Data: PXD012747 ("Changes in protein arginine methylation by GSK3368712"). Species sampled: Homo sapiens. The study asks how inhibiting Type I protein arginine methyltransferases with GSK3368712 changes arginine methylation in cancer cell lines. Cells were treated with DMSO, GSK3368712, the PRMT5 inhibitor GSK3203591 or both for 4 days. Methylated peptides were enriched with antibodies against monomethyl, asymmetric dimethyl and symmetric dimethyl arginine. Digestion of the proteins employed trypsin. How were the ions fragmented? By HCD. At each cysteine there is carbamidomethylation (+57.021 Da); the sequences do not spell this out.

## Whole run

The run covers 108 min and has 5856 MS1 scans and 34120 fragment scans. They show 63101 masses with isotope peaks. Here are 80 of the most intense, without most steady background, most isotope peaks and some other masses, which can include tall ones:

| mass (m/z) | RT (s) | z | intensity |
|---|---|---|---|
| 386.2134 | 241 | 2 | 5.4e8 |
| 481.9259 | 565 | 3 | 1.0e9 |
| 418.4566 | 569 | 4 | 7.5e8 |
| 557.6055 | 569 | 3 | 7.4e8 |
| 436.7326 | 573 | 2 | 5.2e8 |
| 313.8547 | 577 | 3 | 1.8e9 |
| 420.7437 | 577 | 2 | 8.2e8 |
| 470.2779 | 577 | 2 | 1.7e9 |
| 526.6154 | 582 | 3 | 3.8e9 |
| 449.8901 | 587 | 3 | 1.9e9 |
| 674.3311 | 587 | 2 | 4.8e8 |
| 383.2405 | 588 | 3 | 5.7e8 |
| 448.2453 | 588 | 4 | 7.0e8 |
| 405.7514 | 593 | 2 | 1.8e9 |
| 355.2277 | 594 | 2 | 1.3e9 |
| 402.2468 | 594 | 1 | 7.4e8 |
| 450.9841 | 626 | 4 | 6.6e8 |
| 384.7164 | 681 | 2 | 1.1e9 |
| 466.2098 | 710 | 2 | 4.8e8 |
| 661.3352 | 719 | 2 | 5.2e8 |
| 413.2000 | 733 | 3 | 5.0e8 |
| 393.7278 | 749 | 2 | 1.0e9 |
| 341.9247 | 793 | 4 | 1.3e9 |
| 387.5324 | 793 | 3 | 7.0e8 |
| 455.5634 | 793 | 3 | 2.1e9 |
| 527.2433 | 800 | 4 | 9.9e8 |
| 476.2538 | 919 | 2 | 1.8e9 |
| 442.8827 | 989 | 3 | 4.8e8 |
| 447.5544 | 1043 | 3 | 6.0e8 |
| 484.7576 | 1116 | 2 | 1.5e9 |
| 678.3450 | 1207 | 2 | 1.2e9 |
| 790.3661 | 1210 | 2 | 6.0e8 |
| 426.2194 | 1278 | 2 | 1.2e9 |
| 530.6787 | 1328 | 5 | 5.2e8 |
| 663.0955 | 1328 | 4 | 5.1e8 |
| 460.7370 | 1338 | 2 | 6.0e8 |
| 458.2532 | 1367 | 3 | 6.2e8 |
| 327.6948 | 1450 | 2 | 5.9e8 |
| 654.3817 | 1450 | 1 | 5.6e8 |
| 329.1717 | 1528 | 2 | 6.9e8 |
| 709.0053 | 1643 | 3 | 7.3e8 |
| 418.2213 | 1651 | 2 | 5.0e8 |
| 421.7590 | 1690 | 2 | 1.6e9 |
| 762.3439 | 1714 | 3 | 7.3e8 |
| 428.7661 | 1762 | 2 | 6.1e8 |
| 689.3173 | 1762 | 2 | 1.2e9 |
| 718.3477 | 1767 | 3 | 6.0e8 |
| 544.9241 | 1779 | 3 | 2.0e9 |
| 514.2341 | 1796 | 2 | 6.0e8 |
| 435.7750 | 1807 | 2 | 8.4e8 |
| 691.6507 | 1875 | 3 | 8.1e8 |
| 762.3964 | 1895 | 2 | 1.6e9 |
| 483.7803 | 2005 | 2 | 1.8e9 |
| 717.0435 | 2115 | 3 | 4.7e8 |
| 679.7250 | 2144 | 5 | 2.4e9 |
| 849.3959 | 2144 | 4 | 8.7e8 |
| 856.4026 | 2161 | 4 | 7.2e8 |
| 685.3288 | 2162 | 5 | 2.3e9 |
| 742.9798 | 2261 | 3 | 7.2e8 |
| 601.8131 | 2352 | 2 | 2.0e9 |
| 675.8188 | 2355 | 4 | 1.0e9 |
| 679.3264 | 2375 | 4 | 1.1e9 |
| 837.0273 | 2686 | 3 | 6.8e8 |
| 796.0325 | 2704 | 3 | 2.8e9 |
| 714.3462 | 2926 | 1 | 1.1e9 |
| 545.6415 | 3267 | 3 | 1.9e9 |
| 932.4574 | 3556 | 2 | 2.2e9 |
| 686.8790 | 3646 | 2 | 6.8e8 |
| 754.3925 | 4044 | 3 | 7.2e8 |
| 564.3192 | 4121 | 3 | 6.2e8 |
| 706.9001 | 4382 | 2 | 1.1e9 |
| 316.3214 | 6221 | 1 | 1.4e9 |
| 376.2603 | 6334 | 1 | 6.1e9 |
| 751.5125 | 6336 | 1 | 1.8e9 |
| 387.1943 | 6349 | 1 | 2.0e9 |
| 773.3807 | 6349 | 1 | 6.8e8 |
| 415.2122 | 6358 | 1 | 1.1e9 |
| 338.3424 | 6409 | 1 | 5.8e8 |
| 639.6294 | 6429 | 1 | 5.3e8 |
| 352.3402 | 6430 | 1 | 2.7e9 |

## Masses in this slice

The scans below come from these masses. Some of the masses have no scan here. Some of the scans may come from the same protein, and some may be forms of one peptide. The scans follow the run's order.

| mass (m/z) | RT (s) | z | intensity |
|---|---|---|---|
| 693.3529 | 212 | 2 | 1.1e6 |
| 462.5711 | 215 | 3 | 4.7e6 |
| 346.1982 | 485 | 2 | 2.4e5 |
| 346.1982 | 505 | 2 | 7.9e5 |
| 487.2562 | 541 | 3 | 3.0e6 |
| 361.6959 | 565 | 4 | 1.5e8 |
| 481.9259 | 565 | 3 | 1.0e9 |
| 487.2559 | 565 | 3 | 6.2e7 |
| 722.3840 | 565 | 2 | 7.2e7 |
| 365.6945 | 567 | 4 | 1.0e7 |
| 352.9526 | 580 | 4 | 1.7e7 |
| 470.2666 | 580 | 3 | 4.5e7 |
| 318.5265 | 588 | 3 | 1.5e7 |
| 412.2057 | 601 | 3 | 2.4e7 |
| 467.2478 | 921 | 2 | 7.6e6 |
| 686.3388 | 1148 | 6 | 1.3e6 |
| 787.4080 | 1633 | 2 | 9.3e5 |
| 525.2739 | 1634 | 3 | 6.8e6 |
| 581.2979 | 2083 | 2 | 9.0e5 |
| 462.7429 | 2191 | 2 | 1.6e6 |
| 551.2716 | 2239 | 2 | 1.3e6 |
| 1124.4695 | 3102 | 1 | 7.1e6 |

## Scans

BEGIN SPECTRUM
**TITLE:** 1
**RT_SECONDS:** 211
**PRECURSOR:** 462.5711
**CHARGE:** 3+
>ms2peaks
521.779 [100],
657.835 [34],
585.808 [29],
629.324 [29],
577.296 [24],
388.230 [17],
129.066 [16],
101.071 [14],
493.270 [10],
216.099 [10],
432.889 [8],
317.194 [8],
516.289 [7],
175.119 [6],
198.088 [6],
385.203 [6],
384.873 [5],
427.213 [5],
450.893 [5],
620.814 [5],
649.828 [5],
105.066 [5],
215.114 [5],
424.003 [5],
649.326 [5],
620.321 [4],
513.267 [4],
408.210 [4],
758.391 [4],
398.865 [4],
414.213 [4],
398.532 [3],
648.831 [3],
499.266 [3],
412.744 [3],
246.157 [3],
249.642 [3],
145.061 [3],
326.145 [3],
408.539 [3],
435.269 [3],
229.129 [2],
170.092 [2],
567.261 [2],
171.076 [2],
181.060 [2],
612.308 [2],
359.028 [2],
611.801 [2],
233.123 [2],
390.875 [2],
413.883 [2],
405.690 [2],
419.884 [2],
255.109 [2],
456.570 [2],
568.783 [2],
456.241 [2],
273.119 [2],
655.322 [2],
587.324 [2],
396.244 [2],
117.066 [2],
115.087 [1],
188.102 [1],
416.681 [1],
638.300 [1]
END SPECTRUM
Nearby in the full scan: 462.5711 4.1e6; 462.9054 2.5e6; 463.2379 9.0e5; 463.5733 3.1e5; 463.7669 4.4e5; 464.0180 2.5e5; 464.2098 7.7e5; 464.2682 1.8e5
Interpretation: AGSQGGR[Methyl]GGGAQAAAR (almost certain)
From: THO complex subunit 4 (ALYREF, Q86V81)
Fragment ions: 101.071 a_2, 117.066 int. GS-28, 129.066 b_2, 145.061 int. GS, 175.119 y_1, 188.102 a_3, 198.088 b_3-18, 216.099 b_3, 229.129 y_2-17, 246.157 y_2, 255.109 int. GSQ-18, 273.119 int. GSQ, 317.194 y_3, 326.145 b_4-18, 388.230 y_4, 390.875 y_13^3, 419.884 y_14^3, 456.241 y_10-17^2, 456.570 p-18^3, 493.270 y_11^2, 499.266 y_5-17, 513.267 y_12-17^2, 516.289 y_5, 521.779 y_12^2, 577.296 y_13-17^2, 585.808 y_13^2, 587.324 y_6, 620.321 y_14-18^2, 620.814 y_14-17^2, 629.324 y_14^2, 648.831 y_15-18^2, 649.326 y_15-17^2, 649.828 y_15-17^2+i, 657.835 y_15^2, 758.391 y_9

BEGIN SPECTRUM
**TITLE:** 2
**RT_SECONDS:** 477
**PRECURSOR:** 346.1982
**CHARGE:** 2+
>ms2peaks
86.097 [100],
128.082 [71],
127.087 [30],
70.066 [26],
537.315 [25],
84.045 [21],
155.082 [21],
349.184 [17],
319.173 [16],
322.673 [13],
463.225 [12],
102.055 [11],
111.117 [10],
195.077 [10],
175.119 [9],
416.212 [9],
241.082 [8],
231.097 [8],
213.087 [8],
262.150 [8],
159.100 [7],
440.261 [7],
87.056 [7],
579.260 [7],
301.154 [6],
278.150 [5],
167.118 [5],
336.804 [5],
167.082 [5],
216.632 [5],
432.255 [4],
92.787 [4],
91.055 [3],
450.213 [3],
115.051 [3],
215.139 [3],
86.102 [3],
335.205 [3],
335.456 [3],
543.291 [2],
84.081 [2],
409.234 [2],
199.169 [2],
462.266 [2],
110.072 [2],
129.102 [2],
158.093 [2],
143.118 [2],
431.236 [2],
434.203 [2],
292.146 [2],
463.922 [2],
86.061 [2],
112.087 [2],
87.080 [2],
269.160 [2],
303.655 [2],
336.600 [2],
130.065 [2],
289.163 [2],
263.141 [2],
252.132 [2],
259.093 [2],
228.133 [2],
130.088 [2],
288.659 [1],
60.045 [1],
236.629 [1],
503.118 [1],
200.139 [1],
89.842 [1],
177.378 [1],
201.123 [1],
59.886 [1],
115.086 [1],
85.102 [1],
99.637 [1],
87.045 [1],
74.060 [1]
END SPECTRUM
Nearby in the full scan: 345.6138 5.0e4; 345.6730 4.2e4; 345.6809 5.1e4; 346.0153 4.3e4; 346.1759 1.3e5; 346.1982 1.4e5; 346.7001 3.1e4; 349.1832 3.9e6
Interpretation: GPPPAPR (about even)
Fragment ions: 70.066 P immonium, 112.087 R-17 immonium, 127.087 a_2, 155.082 b_2, 158.093 y_1-17, 175.119 y_1, 252.132 b_3, 269.160 y_5^2, 349.184 b_4, 440.261 y_4, 537.315 y_5

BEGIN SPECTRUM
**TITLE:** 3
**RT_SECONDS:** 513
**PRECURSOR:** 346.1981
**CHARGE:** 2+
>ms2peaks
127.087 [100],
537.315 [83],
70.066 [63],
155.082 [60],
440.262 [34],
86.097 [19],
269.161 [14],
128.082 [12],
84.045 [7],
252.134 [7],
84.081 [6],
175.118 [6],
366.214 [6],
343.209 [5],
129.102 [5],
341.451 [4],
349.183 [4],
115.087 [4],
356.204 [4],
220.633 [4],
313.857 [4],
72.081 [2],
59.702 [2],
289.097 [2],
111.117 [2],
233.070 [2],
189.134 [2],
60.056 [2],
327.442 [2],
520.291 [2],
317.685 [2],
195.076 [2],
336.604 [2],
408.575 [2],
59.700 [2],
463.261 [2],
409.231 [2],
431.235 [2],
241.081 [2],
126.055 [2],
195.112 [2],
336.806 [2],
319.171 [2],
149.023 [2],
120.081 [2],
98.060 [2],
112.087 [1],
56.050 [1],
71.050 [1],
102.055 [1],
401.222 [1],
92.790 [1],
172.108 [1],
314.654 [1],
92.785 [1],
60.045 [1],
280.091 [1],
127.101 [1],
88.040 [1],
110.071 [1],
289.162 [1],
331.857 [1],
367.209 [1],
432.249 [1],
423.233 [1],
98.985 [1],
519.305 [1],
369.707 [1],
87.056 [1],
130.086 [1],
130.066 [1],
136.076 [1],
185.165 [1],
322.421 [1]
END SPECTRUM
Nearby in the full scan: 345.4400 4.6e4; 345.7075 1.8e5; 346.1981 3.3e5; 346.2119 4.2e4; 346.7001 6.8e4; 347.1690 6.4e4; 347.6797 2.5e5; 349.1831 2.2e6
Interpretation: GPPPAPR (less likely) / GPPPPGR[Methyl] (less likely)
More than one sequence is compatible with the scan.
Fragment ions for the leading candidate: 70.066 P immonium, 112.087 R-17 immonium, 127.087 a_2, 155.082 b_2, 175.118 y_1, 195.112 int. PP, 220.633 y_4^2, 252.134 b_3, 269.161 y_5^2, 317.685 y_6^2, 343.209 y_3, 349.183 b_4, 423.233 y_4-17, 440.262 y_4, 520.291 y_5-17, 537.315 y_5

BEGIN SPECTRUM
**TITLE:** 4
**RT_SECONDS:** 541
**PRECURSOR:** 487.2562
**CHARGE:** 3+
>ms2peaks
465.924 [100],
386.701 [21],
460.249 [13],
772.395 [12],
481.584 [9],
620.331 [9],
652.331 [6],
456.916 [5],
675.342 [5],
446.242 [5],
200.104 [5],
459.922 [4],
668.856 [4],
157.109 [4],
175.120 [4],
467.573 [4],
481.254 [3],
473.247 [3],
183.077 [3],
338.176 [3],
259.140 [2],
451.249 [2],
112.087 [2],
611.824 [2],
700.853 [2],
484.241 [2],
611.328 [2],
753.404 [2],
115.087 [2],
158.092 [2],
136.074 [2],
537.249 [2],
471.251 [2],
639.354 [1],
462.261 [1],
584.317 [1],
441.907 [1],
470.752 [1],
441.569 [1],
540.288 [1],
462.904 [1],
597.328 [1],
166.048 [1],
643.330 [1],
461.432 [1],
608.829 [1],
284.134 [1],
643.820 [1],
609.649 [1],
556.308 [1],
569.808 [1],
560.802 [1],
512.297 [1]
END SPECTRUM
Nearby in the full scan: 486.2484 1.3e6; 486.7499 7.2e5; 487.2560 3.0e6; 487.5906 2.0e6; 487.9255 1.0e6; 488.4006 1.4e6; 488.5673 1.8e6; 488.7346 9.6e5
Interpretation: RPAQSVNR[Methyl]GGM[Oxidation]TR (highly likely)
From: THO complex subunit 4 (ALYREF, Q86V81)
Fragment ions: 112.087 R-17 immonium, 157.109 y_1-18, 158.092 y_1-17, 175.120 y_1, 259.140 y_2-17, 462.261 b_8^2, 465.924 p-64^3, 473.247 y_5-64, 481.254 p-18^3, 481.584 p-17^3, 512.297 a_5, 537.249 y_5, 540.288 b_5, 620.331 y_12-64^2, 639.354 b_6, 643.330 b_12^2, 643.820 y_12-17^2, 652.331 y_12^2, 753.404 b_7

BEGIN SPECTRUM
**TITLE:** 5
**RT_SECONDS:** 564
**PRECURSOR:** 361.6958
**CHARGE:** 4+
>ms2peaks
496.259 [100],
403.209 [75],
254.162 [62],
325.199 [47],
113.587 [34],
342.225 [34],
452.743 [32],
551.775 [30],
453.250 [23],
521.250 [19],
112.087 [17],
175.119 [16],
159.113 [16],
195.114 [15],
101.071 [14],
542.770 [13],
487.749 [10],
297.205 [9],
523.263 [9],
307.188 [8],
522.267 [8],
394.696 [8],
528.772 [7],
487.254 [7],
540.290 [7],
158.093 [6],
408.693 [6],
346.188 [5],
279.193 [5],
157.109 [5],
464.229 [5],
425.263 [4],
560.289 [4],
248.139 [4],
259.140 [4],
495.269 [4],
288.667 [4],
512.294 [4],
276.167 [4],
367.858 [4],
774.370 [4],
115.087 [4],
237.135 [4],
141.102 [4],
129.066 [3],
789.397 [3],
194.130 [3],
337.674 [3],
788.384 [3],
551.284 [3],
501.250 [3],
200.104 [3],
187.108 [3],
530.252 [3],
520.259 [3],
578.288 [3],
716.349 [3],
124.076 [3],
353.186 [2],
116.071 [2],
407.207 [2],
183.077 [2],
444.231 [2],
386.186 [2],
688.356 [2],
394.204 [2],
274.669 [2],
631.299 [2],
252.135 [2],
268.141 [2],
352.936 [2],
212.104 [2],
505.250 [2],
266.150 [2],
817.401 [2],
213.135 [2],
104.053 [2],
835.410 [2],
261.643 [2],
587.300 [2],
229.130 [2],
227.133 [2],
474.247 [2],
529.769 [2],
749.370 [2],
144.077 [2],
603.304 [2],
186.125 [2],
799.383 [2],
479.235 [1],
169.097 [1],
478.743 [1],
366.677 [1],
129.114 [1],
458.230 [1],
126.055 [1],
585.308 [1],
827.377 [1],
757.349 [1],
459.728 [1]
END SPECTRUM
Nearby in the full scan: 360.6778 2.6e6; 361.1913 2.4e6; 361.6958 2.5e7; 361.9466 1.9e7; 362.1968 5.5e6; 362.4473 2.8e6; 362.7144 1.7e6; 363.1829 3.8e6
Relative to scan 4, this peptide measures about 15.99 Da lighter. Recurring here: that scan's b_5 and y_1. Shifted by that mass: that scan's y_5 to 521.250.
Interpretation: RPAQSVNR[Methyl]GGMTR (almost certain)
From: THO complex subunit 4 (ALYREF, Q86V81)
Fragment ions: 101.071 Q immonium, 104.053 M immonium, 112.087 R-17 immonium, 129.114 a_1, 141.102 int. PA-28, 157.109 y_1-18, 158.093 y_1-17, 159.113 int. SV-28, 169.097 int. PA, 175.119 y_1, 187.108 int. SV, 200.104 int. AQ, 227.133 b_4^2, 237.135 b_2-17, 254.162 b_2, 259.140 y_2-17, 261.643 b_5-18^2, 276.167 y_2, 297.205 a_3, 307.188 b_3-18, 325.199 b_3, 337.674 y_6-17^2, 346.188 y_6^2, 394.204 y_7-18^2, 394.696 y_7-17^2, 403.209 y_7^2, 407.207 y_3, 444.231 y_8-17^2, 452.743 y_8^2, 464.229 y_4, 487.254 y_9-18^2, 487.749 y_9-17^2, 496.259 y_9^2, 512.294 a_5, 521.250 y_5, 523.263 b_5-17, 540.290 b_5, 551.284 y_10-18^2, 551.775 y_10-17^2, 560.289 y_10^2, 587.300 y_11-17^2, 788.384 y_7-17

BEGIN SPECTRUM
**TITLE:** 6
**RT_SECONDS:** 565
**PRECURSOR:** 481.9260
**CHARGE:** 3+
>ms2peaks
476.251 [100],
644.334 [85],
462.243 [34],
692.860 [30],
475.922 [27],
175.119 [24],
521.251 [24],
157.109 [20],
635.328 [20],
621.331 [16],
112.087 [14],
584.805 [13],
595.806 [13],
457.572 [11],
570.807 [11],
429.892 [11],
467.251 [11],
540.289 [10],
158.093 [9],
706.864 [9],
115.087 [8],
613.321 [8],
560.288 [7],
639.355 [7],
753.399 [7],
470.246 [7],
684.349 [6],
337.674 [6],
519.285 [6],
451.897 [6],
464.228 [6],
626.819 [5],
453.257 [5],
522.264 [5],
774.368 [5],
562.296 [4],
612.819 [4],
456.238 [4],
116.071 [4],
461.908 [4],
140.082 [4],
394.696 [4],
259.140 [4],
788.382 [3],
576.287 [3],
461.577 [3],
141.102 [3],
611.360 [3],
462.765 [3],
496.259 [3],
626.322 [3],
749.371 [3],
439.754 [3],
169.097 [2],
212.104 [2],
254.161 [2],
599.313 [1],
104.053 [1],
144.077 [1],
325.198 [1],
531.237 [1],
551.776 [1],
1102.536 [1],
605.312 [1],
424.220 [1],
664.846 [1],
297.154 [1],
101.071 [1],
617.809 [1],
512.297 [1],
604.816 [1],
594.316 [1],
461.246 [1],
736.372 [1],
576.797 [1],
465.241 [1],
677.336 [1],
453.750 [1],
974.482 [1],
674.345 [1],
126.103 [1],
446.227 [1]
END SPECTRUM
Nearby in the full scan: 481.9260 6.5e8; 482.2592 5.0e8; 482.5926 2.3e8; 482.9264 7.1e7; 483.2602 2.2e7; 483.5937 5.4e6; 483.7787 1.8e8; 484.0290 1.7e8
Same neutral mass as scan 5, in a different charge state and at about the same time. Recurring here: scan 5's b_2, b_3, b_5, y_1, y_4, y_5, y_9^2 and y_10^2.
Interpretation: RPAQSVNR[Methyl]GGMTR (almost certain)
From: THO complex subunit 4 (ALYREF, Q86V81)
Fragment ions: 101.071 Q immonium, 104.053 M immonium, 112.087 R-17 immonium, 141.102 int. PA-28, 157.109 y_1-18, 158.093 y_1-17, 169.097 int. PA, 175.119 y_1, 254.161 b_2, 259.140 y_2-17, 297.154 int. PAQ, 325.198 b_3, 337.674 y_6-17^2, 394.696 y_7-17^2, 429.892 y_12^3, 453.257 b_4, 453.750 b_8-17^2, 464.228 y_4, 475.922 p-18^3, 476.251 p-17^3, 496.259 y_9^2, 512.297 a_5, 519.285 b_10^2, 521.251 y_5, 540.289 b_5, 551.776 y_10-17^2, 560.288 y_10^2, 576.287 b_11-17^2, 584.805 b_11^2, 595.806 y_11^2, 611.360 a_6, 626.322 b_12-18^2, 626.819 b_12-17^2, 635.328 b_12^2, 639.355 b_6, 644.334 y_12^2, 674.345 y_6-17, 736.372 b_7-17, 753.399 b_7, 788.382 y_7-17, 974.482 y_9-17, 1102.536 y_10-17

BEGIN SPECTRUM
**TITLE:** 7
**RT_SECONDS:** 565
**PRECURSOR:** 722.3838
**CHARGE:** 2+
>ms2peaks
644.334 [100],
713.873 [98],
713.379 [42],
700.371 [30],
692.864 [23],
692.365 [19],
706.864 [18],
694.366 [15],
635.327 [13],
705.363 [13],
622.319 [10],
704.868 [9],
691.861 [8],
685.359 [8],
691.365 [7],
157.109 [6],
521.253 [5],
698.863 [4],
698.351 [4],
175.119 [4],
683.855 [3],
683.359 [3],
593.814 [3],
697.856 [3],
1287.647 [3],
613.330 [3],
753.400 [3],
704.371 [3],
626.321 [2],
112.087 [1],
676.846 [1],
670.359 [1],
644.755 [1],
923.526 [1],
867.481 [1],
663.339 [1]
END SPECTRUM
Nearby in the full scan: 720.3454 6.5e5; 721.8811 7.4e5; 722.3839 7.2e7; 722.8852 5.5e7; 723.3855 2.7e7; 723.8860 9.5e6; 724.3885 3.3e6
Same neutral mass as scan 6, in a different charge state and at about the same time. The peaks in common include that scan's b_7, b_12^2, y_1, y_5 and y_12^2.
Interpretation: RPAQSVNR[Methyl]GGMTR (highly likely)
From: THO complex subunit 4 (ALYREF, Q86V81)
Fragment ions: 112.087 R-17 immonium, 157.109 y_1-18, 175.119 y_1, 521.253 y_5, 626.321 b_12-18^2, 635.327 b_12^2, 644.334 y_12^2, 691.365 y_6, 713.379 p-18^2, 713.873 p-17^2, 753.400 b_7, 923.526 b_8, 1287.647 y_12

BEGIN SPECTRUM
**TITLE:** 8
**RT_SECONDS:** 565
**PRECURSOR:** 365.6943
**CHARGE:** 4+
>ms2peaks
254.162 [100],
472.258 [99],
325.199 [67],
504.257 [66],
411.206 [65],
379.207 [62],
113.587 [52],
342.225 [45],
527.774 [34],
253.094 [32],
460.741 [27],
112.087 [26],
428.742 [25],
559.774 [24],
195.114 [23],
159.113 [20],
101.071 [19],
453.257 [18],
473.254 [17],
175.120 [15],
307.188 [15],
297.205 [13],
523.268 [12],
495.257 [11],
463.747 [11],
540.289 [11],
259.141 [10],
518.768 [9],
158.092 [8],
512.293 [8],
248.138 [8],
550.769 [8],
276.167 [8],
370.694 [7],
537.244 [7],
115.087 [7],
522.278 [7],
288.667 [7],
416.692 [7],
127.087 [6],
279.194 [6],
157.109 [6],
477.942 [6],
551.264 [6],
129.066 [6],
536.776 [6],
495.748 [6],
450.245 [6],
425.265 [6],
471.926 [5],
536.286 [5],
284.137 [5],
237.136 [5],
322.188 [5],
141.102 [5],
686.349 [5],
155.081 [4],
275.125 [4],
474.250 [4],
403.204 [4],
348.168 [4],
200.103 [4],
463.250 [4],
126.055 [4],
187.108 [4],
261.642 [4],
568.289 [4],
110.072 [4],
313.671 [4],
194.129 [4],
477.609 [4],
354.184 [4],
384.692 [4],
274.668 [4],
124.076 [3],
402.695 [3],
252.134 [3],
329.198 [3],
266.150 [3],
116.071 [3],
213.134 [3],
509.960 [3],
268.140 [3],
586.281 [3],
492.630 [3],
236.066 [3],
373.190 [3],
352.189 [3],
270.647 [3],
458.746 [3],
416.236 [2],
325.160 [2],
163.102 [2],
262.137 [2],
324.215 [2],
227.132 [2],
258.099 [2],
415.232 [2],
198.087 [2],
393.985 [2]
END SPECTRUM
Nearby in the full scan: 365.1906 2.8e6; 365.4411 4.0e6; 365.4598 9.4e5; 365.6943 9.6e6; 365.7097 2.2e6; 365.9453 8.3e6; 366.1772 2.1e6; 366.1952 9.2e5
The same neutral mass as scan 4, in a different charge state and at about the same time. Shared peaks include scan 4's b_5, y_1 and y_5.
Interpretation: RPAQSVNR[Methyl]GGM[Oxidation]TR (almost certain)
From: THO complex subunit 4 (ALYREF, Q86V81)
Fragment ions: 101.071 Q immonium, 112.087 R-17 immonium, 157.109 y_1-18, 158.092 y_1-17, 159.113 int. SV-28, 163.102 b_3^2, 175.120 y_1, 187.108 int. SV, 200.103 int. AQ, 227.132 b_4^2, 237.136 b_2-17, 254.162 b_2, 259.141 y_2-17, 261.642 b_5-18^2, 262.137 b_5-17^2, 270.647 b_5^2, 276.167 y_2, 297.205 a_3, 307.188 b_3-18, 322.188 y_6-64^2, 325.199 b_3, 354.184 y_6^2, 379.207 y_7-64^2, 402.695 y_7-17^2, 411.206 y_7^2, 425.265 a_4, 428.742 y_8-64^2, 453.257 b_4, 460.741 y_8^2, 472.258 y_9-64^2, 495.257 y_9-18^2, 495.748 y_9-17^2, 504.257 y_9^2, 512.293 a_5, 522.278 b_5-18, 523.268 b_5-17, 536.286 y_10-64^2, 537.244 y_5, 540.289 b_5, 559.774 y_10-17^2, 568.289 y_10^2

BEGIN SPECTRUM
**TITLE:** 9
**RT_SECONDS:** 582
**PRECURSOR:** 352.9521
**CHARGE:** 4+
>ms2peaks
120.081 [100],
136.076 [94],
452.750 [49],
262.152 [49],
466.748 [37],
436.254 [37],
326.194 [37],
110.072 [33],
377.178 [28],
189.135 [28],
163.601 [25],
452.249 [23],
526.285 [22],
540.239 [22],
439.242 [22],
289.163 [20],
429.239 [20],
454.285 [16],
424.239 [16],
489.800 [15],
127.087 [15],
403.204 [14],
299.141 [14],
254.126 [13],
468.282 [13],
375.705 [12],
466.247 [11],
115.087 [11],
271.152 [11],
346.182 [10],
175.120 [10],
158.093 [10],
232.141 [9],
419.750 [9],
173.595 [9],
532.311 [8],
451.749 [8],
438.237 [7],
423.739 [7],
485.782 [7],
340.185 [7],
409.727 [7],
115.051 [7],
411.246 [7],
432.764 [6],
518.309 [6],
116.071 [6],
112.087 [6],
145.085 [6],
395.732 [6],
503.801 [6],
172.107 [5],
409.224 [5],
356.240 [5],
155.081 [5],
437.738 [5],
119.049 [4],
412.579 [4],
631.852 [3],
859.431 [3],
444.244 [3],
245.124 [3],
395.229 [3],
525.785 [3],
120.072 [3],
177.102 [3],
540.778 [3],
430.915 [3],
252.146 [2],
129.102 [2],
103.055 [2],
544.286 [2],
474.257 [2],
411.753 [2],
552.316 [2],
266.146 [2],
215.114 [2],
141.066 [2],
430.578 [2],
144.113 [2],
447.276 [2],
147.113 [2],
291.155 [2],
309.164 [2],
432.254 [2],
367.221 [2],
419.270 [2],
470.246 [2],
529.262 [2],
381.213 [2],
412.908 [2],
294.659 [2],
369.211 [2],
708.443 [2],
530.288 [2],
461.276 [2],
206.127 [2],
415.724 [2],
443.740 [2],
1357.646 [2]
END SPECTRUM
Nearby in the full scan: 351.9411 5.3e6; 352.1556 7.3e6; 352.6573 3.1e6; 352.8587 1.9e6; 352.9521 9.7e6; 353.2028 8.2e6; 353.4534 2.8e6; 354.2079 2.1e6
Interpretation: NRPAIAR[Dimethyl]GAAGGGGR (highly likely)
From: THO complex subunit 4 (ALYREF, Q86V81)
Fragment ions: 112.087 R-17 immonium, 145.085 y_3^2, 158.093 y_1-17, 173.595 y_4^2, 175.120 y_1, 215.114 y_2-17, 232.141 y_2, 254.126 b_2-17, 271.152 b_2, 289.163 y_3, 346.182 y_4, 403.204 y_5, 411.246 a_4, 429.239 y_10^2, 432.254 y_14^3, 432.764 b_8^2, 439.242 b_4, 468.282 b_9^2, 485.782 y_11^2, 503.801 b_10^2, 532.311 b_11^2

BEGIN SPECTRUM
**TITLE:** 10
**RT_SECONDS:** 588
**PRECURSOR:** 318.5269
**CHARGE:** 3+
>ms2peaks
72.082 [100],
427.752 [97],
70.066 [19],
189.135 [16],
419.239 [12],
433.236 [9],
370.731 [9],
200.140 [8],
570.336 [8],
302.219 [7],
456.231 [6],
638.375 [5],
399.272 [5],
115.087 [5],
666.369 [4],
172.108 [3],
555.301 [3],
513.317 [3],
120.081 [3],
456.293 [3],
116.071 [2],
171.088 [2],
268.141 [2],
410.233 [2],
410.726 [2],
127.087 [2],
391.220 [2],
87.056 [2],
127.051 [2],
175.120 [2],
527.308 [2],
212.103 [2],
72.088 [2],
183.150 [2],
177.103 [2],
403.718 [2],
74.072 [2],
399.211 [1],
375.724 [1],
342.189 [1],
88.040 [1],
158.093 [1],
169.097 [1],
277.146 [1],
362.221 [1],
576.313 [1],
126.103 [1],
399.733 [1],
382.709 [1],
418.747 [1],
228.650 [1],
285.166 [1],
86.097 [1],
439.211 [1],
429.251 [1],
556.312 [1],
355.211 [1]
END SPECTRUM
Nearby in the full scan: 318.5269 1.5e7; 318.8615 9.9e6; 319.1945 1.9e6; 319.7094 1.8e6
Interpretation: VNR[Methyl]GGGPIR[Methyl] (highly likely)
From: THO complex subunit 4 (ALYREF, Q86V81)
Fragment ions: 70.066 P immonium, 72.082 V immonium, 86.097 L/I immonium, 87.056 N immonium, 172.108 y_1-17, 189.135 y_1, 200.140 y_3^2, 212.103 int. GGP, 228.650 y_4^2, 285.166 int. NR[Methyl], 302.219 y_2, 342.189 int. NR[Methyl]G, 362.221 y_7-17^2, 370.731 y_7^2, 399.211 int. NR[Methyl]GG, 399.272 y_3, 419.239 y_8-17^2, 427.752 y_8^2, 456.293 y_4, 513.317 y_5, 527.308 a_6, 555.301 b_6, 570.336 y_6

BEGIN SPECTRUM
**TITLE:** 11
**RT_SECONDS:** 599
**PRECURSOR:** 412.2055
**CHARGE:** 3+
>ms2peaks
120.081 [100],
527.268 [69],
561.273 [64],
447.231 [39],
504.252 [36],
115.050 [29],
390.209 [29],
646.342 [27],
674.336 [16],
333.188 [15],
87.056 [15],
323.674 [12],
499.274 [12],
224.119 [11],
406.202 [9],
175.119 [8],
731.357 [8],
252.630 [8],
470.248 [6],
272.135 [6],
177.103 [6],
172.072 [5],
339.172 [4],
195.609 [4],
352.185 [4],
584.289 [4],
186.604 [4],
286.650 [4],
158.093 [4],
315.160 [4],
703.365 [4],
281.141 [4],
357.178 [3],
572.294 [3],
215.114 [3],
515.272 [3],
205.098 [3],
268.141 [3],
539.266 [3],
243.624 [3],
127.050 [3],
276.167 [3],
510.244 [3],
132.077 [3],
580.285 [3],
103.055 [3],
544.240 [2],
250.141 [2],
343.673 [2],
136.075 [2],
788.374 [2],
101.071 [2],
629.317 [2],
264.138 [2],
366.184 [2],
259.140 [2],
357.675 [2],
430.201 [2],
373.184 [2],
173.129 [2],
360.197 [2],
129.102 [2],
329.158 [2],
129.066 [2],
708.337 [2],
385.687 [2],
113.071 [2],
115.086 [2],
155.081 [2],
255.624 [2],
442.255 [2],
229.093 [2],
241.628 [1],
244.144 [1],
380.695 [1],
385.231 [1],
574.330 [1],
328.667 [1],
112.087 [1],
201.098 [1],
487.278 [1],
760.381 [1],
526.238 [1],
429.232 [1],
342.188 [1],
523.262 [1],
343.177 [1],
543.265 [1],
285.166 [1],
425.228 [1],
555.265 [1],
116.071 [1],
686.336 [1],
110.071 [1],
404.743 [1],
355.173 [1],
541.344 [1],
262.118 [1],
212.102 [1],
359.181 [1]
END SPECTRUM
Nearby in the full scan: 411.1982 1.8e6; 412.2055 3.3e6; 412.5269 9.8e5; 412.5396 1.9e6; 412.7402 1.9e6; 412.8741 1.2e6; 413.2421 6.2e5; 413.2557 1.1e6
Interpretation: NR[Methyl]GAGGFGGGGGTR (almost certain)
From: THO complex subunit 4 (ALYREF, Q86V81)
Fragment ions: 87.056 a_1, 101.071 int. GA-28, 112.087 R-17 immonium, 115.050 int. GG, 120.081 F immonium, 129.066 int. GA, 158.093 y_1-17, 172.072 int. GGG, 175.119 y_1, 177.103 int. GF-28, 186.604 y_4-18^2, 195.609 y_4^2, 205.098 int. GF, 215.114 y_5-18^2, 224.119 y_5^2, 229.093 int. GGGG, 243.624 y_6-18^2, 252.630 y_6^2, 255.624 b_6-17^2, 259.140 y_2-17, 262.118 int. GGF, 264.138 b_6^2, 268.141 b_2-17, 272.135 y_7-18^2, 276.167 y_2, 281.141 y_7^2, 285.166 b_2, 328.667 b_7-18^2, 329.158 b_7-17^2, 333.188 y_3, 342.188 b_3, 357.178 b_8-18^2, 366.184 b_8^2, 373.184 y_4-17, 385.687 b_9-18^2, 390.209 y_4, 406.202 p-18^3, 430.201 y_5-17, 442.255 a_5, 447.231 y_5, 470.248 b_5, 499.274 a_6, 504.252 y_6, 510.244 b_6-17, 527.268 b_6, 543.265 y_7-18, 561.273 y_7, 646.342 a_7, 674.336 b_7, 703.365 a_8, 708.337 y_8, 731.357 b_8, 760.381 a_9, 788.374 b_9

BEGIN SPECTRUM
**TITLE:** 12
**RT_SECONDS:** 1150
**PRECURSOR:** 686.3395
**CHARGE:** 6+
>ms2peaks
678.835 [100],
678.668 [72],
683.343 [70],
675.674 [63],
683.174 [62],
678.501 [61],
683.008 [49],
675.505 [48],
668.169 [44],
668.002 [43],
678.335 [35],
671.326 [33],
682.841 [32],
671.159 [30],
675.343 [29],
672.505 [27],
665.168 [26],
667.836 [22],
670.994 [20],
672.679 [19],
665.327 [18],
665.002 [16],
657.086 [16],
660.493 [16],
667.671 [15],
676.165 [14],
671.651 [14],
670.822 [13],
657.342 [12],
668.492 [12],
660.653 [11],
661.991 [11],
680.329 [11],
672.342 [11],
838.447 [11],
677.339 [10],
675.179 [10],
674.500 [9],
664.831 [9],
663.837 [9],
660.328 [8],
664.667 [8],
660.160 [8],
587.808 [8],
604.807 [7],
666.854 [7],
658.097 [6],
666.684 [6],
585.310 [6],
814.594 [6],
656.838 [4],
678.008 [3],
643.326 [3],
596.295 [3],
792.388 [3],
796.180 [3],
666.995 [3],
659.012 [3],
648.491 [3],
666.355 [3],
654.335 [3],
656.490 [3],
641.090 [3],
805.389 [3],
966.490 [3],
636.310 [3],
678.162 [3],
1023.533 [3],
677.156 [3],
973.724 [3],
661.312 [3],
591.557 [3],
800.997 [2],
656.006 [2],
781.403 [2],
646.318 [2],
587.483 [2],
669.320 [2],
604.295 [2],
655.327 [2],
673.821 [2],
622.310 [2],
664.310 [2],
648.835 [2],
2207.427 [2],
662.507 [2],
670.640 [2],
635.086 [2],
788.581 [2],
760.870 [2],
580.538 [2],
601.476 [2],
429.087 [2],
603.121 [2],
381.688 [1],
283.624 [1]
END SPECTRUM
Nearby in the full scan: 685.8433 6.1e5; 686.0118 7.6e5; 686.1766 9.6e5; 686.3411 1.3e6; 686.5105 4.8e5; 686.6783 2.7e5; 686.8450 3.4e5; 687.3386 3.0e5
Interpretation: not identified

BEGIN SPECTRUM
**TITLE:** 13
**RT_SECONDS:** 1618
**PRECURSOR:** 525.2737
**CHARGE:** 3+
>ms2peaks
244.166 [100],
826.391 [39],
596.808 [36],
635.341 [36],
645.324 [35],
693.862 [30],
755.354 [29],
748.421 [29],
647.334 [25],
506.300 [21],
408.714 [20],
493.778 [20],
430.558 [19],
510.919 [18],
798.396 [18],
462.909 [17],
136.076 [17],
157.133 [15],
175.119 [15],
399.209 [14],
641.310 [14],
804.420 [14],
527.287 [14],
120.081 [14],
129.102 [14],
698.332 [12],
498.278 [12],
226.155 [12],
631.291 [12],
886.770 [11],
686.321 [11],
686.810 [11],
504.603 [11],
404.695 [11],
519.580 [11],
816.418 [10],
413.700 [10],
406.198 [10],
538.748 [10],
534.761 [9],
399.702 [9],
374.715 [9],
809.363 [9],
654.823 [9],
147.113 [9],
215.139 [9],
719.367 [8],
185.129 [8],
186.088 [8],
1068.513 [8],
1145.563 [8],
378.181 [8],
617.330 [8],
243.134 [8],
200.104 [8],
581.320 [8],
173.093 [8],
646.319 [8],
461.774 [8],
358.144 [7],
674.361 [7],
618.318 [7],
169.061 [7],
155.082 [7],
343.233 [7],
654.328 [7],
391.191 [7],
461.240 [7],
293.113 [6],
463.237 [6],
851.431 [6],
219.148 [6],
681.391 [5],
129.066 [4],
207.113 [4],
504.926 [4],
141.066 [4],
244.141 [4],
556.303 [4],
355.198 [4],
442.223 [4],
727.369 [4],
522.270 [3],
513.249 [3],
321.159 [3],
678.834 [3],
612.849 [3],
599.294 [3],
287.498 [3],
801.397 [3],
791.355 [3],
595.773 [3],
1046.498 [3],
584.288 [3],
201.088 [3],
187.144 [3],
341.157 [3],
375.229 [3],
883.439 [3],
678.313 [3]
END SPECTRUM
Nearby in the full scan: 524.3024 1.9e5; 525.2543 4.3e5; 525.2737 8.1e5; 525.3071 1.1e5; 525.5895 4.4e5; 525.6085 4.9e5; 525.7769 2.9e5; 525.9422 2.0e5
Interpretation: GQGR[Methyl]GGGGGGALEYVPK (almost certain)
From: RNA exonuclease 1 homolog (REXO1, Q8N1G1)
Fragment ions: 129.102 y_1-18, 136.076 Y immonium, 147.113 y_1, 169.061 b_2-17, 186.088 b_2, 207.113 b_4^2, 226.155 y_2-18, 244.166 y_2, 321.159 b_8^2, 341.157 b_9-17^2, 343.233 y_3, 374.715 y_6^2, 378.181 b_10^2, 404.695 b_11-18^2, 406.198 int. LEY, 413.700 b_11^2, 461.240 b_12-18^2, 506.300 y_4, 534.761 b_13^2, 584.288 b_7, 617.330 y_5-18, 618.318 y_5-17, 635.341 y_5, 641.310 b_8, 698.332 b_9, 748.421 y_6, 755.354 b_10, 798.396 a_11, 809.363 b_11-17, 826.391 b_11, 1068.513 b_13

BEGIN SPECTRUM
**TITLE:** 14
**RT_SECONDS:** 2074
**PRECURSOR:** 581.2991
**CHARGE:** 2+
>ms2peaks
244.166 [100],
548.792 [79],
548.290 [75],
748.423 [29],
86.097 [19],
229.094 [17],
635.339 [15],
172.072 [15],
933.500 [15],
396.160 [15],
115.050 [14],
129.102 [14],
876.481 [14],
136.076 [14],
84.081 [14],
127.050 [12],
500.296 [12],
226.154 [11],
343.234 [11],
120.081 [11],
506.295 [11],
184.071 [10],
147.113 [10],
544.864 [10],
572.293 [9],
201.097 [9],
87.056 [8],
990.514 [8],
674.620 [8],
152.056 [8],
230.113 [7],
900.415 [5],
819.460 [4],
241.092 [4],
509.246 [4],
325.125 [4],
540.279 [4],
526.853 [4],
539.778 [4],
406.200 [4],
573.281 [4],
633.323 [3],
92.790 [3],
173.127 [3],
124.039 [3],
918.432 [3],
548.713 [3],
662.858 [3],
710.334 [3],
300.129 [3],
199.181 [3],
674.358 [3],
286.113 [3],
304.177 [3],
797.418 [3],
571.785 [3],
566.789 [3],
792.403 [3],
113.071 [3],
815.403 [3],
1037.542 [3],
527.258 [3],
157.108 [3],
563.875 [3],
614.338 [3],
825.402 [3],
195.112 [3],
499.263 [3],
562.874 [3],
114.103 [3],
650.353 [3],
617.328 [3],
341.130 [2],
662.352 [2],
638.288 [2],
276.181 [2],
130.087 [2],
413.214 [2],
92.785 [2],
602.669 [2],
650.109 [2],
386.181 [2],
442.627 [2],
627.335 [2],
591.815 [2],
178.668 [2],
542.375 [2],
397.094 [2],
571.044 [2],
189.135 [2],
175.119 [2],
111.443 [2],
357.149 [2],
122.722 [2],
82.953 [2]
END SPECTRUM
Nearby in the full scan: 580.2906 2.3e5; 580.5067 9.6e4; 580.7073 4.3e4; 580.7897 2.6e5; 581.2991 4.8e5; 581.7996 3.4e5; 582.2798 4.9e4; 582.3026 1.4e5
Relative to scan 13, this peptide measures about 412.22 Da lighter. Shared peaks include scan 13's y_1, y_2, y_3, y_4, y_5 and y_6. Shifted by that mass: scan 13's b_7 to 172.072 (b_3 here), b_8 to 229.094 (b_4 here), b_9 to 286.113 (b_5 here).
Interpretation: GGGGGGALEYVPK (almost certain)
From: RNA exonuclease 1 homolog (REXO1, Q8N1G1)
Fragment ions: 84.081 K-17 immonium, 86.097 L/I immonium, 87.056 a_2, 115.050 b_2, 129.102 y_1-18, 130.087 y_1-17, 136.076 Y immonium, 147.113 y_1, 172.072 b_3, 201.097 a_4, 226.154 y_2-18, 229.094 b_4, 244.166 y_2, 286.113 b_5, 325.125 b_6-18, 343.234 y_3, 396.160 b_7-18, 499.263 a_8, 506.295 y_4, 509.246 b_8-18, 527.258 b_8, 572.293 p-18^2, 617.328 y_5-18, 635.339 y_5, 638.288 b_9-18, 748.423 y_6, 819.460 y_7, 876.481 y_8, 900.415 b_11-18, 918.432 b_11, 933.500 y_9, 990.514 y_10

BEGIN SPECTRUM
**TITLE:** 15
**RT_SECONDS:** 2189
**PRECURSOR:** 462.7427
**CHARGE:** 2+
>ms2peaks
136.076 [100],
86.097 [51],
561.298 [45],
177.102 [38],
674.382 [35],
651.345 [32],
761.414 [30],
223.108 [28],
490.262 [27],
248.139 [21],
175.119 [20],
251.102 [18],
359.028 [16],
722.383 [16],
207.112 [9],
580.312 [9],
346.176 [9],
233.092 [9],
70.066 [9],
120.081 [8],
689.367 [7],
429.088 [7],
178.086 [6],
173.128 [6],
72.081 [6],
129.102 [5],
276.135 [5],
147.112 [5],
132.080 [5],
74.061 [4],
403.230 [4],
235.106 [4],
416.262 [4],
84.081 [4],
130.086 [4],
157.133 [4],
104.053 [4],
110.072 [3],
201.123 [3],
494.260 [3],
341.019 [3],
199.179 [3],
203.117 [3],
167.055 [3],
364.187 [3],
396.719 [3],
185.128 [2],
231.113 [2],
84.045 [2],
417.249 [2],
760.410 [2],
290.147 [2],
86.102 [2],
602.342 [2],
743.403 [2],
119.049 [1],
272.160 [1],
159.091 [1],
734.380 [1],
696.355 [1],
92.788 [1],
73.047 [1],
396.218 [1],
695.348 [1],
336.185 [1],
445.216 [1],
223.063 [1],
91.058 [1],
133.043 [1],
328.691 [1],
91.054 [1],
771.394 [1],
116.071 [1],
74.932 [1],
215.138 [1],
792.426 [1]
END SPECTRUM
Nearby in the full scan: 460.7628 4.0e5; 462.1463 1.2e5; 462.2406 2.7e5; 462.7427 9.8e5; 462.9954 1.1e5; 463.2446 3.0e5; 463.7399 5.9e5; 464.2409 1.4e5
Interpretation: YSLASLDR (almost certain)
From: RNA exonuclease 1 homolog (REXO1, Q8N1G1)
Fragment ions: 86.097 L/I immonium, 136.076 Y immonium, 157.133 int. LA-28, 173.128 int. SL-28, 175.119 y_1, 185.128 int. LA, 201.123 int. SL, 223.108 a_2, 233.092 b_2-18, 251.102 b_2, 272.160 int. SLA, 290.147 y_2, 328.691 y_6-18^2, 346.176 b_3-18, 364.187 b_3, 403.230 y_3, 490.262 y_4, 561.298 y_5, 674.382 y_6, 743.403 y_7-18, 761.414 y_7

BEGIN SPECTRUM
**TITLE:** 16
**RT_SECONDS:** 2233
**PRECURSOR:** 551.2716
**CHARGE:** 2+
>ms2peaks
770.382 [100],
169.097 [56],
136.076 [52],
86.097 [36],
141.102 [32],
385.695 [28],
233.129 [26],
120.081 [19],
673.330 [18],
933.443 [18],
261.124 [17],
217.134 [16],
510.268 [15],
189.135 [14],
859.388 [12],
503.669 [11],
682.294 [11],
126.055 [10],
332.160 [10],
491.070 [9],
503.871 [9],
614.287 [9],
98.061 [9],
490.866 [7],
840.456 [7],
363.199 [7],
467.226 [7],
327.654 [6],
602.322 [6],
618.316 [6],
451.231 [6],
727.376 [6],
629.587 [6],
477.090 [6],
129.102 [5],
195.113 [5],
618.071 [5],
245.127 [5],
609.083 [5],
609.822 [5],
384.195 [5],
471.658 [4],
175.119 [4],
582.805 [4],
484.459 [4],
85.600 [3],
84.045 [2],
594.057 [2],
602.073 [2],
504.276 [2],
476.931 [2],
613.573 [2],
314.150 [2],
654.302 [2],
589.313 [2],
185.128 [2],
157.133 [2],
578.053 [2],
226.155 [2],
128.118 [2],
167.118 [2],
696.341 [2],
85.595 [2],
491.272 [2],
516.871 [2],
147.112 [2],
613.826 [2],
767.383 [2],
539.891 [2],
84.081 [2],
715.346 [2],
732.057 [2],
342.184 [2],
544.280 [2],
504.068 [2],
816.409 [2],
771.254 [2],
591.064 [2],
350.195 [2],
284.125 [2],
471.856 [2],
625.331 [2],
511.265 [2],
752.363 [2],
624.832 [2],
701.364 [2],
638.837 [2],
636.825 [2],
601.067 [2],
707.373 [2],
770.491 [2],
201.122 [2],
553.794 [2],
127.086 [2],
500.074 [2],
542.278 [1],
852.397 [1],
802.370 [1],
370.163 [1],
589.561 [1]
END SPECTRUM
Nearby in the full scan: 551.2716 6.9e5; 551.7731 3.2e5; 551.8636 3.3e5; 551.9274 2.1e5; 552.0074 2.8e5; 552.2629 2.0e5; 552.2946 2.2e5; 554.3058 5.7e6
Interpretation: APYPYFSSR[Methyl] (almost certain)
From: Protein angel homolog 2 (ANGEL2, Q5VTE6)
Fragment ions: 120.081 F immonium, 136.076 Y immonium, 141.102 a_2, 169.097 b_2, 189.135 y_1, 233.129 int. PY-28, 261.124 int. PY, 314.150 b_3-18, 332.160 b_3, 363.199 y_3, 385.695 y_6^2, 467.226 y_7^2, 510.268 y_4, 673.330 y_5, 770.382 y_6, 933.443 y_7

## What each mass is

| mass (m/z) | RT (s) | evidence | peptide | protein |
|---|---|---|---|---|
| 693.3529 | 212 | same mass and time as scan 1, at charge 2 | AGSQGGR[Methyl]GGGAQAAAR | ALYREF |
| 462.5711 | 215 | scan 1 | AGSQGGR[Methyl]GGGAQAAAR | ALYREF |
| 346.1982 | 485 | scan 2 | GPPPAPR (uncertain) | - |
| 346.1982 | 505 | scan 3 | GPPPAPR (only a guess) | - |
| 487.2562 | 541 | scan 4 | RPAQSVNR[Methyl]GGM[Oxidation]TR | ALYREF |
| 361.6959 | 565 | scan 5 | RPAQSVNR[Methyl]GGMTR | ALYREF |
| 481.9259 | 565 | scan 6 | RPAQSVNR[Methyl]GGMTR | ALYREF |
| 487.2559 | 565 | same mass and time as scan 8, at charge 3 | RPAQSVNR[Methyl]GGM[Oxidation]TR | ALYREF |
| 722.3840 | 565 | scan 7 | RPAQSVNR[Methyl]GGMTR | ALYREF |
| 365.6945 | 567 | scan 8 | RPAQSVNR[Methyl]GGM[Oxidation]TR | ALYREF |
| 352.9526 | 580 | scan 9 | NRPAIAR[Dimethyl]GAAGGGGR | ALYREF |
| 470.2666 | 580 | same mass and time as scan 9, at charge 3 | NRPAIAR[Dimethyl]GAAGGGGR | ALYREF |
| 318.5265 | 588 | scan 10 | VNR[Methyl]GGGPIR[Methyl] | ALYREF |
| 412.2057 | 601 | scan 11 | NR[Methyl]GAGGFGGGGGTR | ALYREF |
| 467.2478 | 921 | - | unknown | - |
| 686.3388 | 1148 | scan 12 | unknown | - |
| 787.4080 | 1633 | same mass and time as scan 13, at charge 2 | GQGR[Methyl]GGGGGGALEYVPK | REXO1 |
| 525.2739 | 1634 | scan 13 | GQGR[Methyl]GGGGGGALEYVPK | REXO1 |
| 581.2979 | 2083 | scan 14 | GGGGGGALEYVPK | REXO1 |
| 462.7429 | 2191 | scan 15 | YSLASLDR | REXO1 |
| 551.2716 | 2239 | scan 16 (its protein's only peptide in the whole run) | APYPYFSSR[Methyl] | ANGEL2 (rests on one peptide) |
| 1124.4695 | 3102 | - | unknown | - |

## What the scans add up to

- Scans 1, 4, 5, 6, 7, 8, 9, 10 and 11: 5 peptides of THO complex subunit 4 (ALYREF, Q86V81). These scans cover residues 32-71 and 190-216 of its 257 residues.
- Scans 13, 14 and 15: 3 peptides of RNA exonuclease 1 homolog (REXO1, Q8N1G1). These scans cover residues 180-204 of its 1221 residues.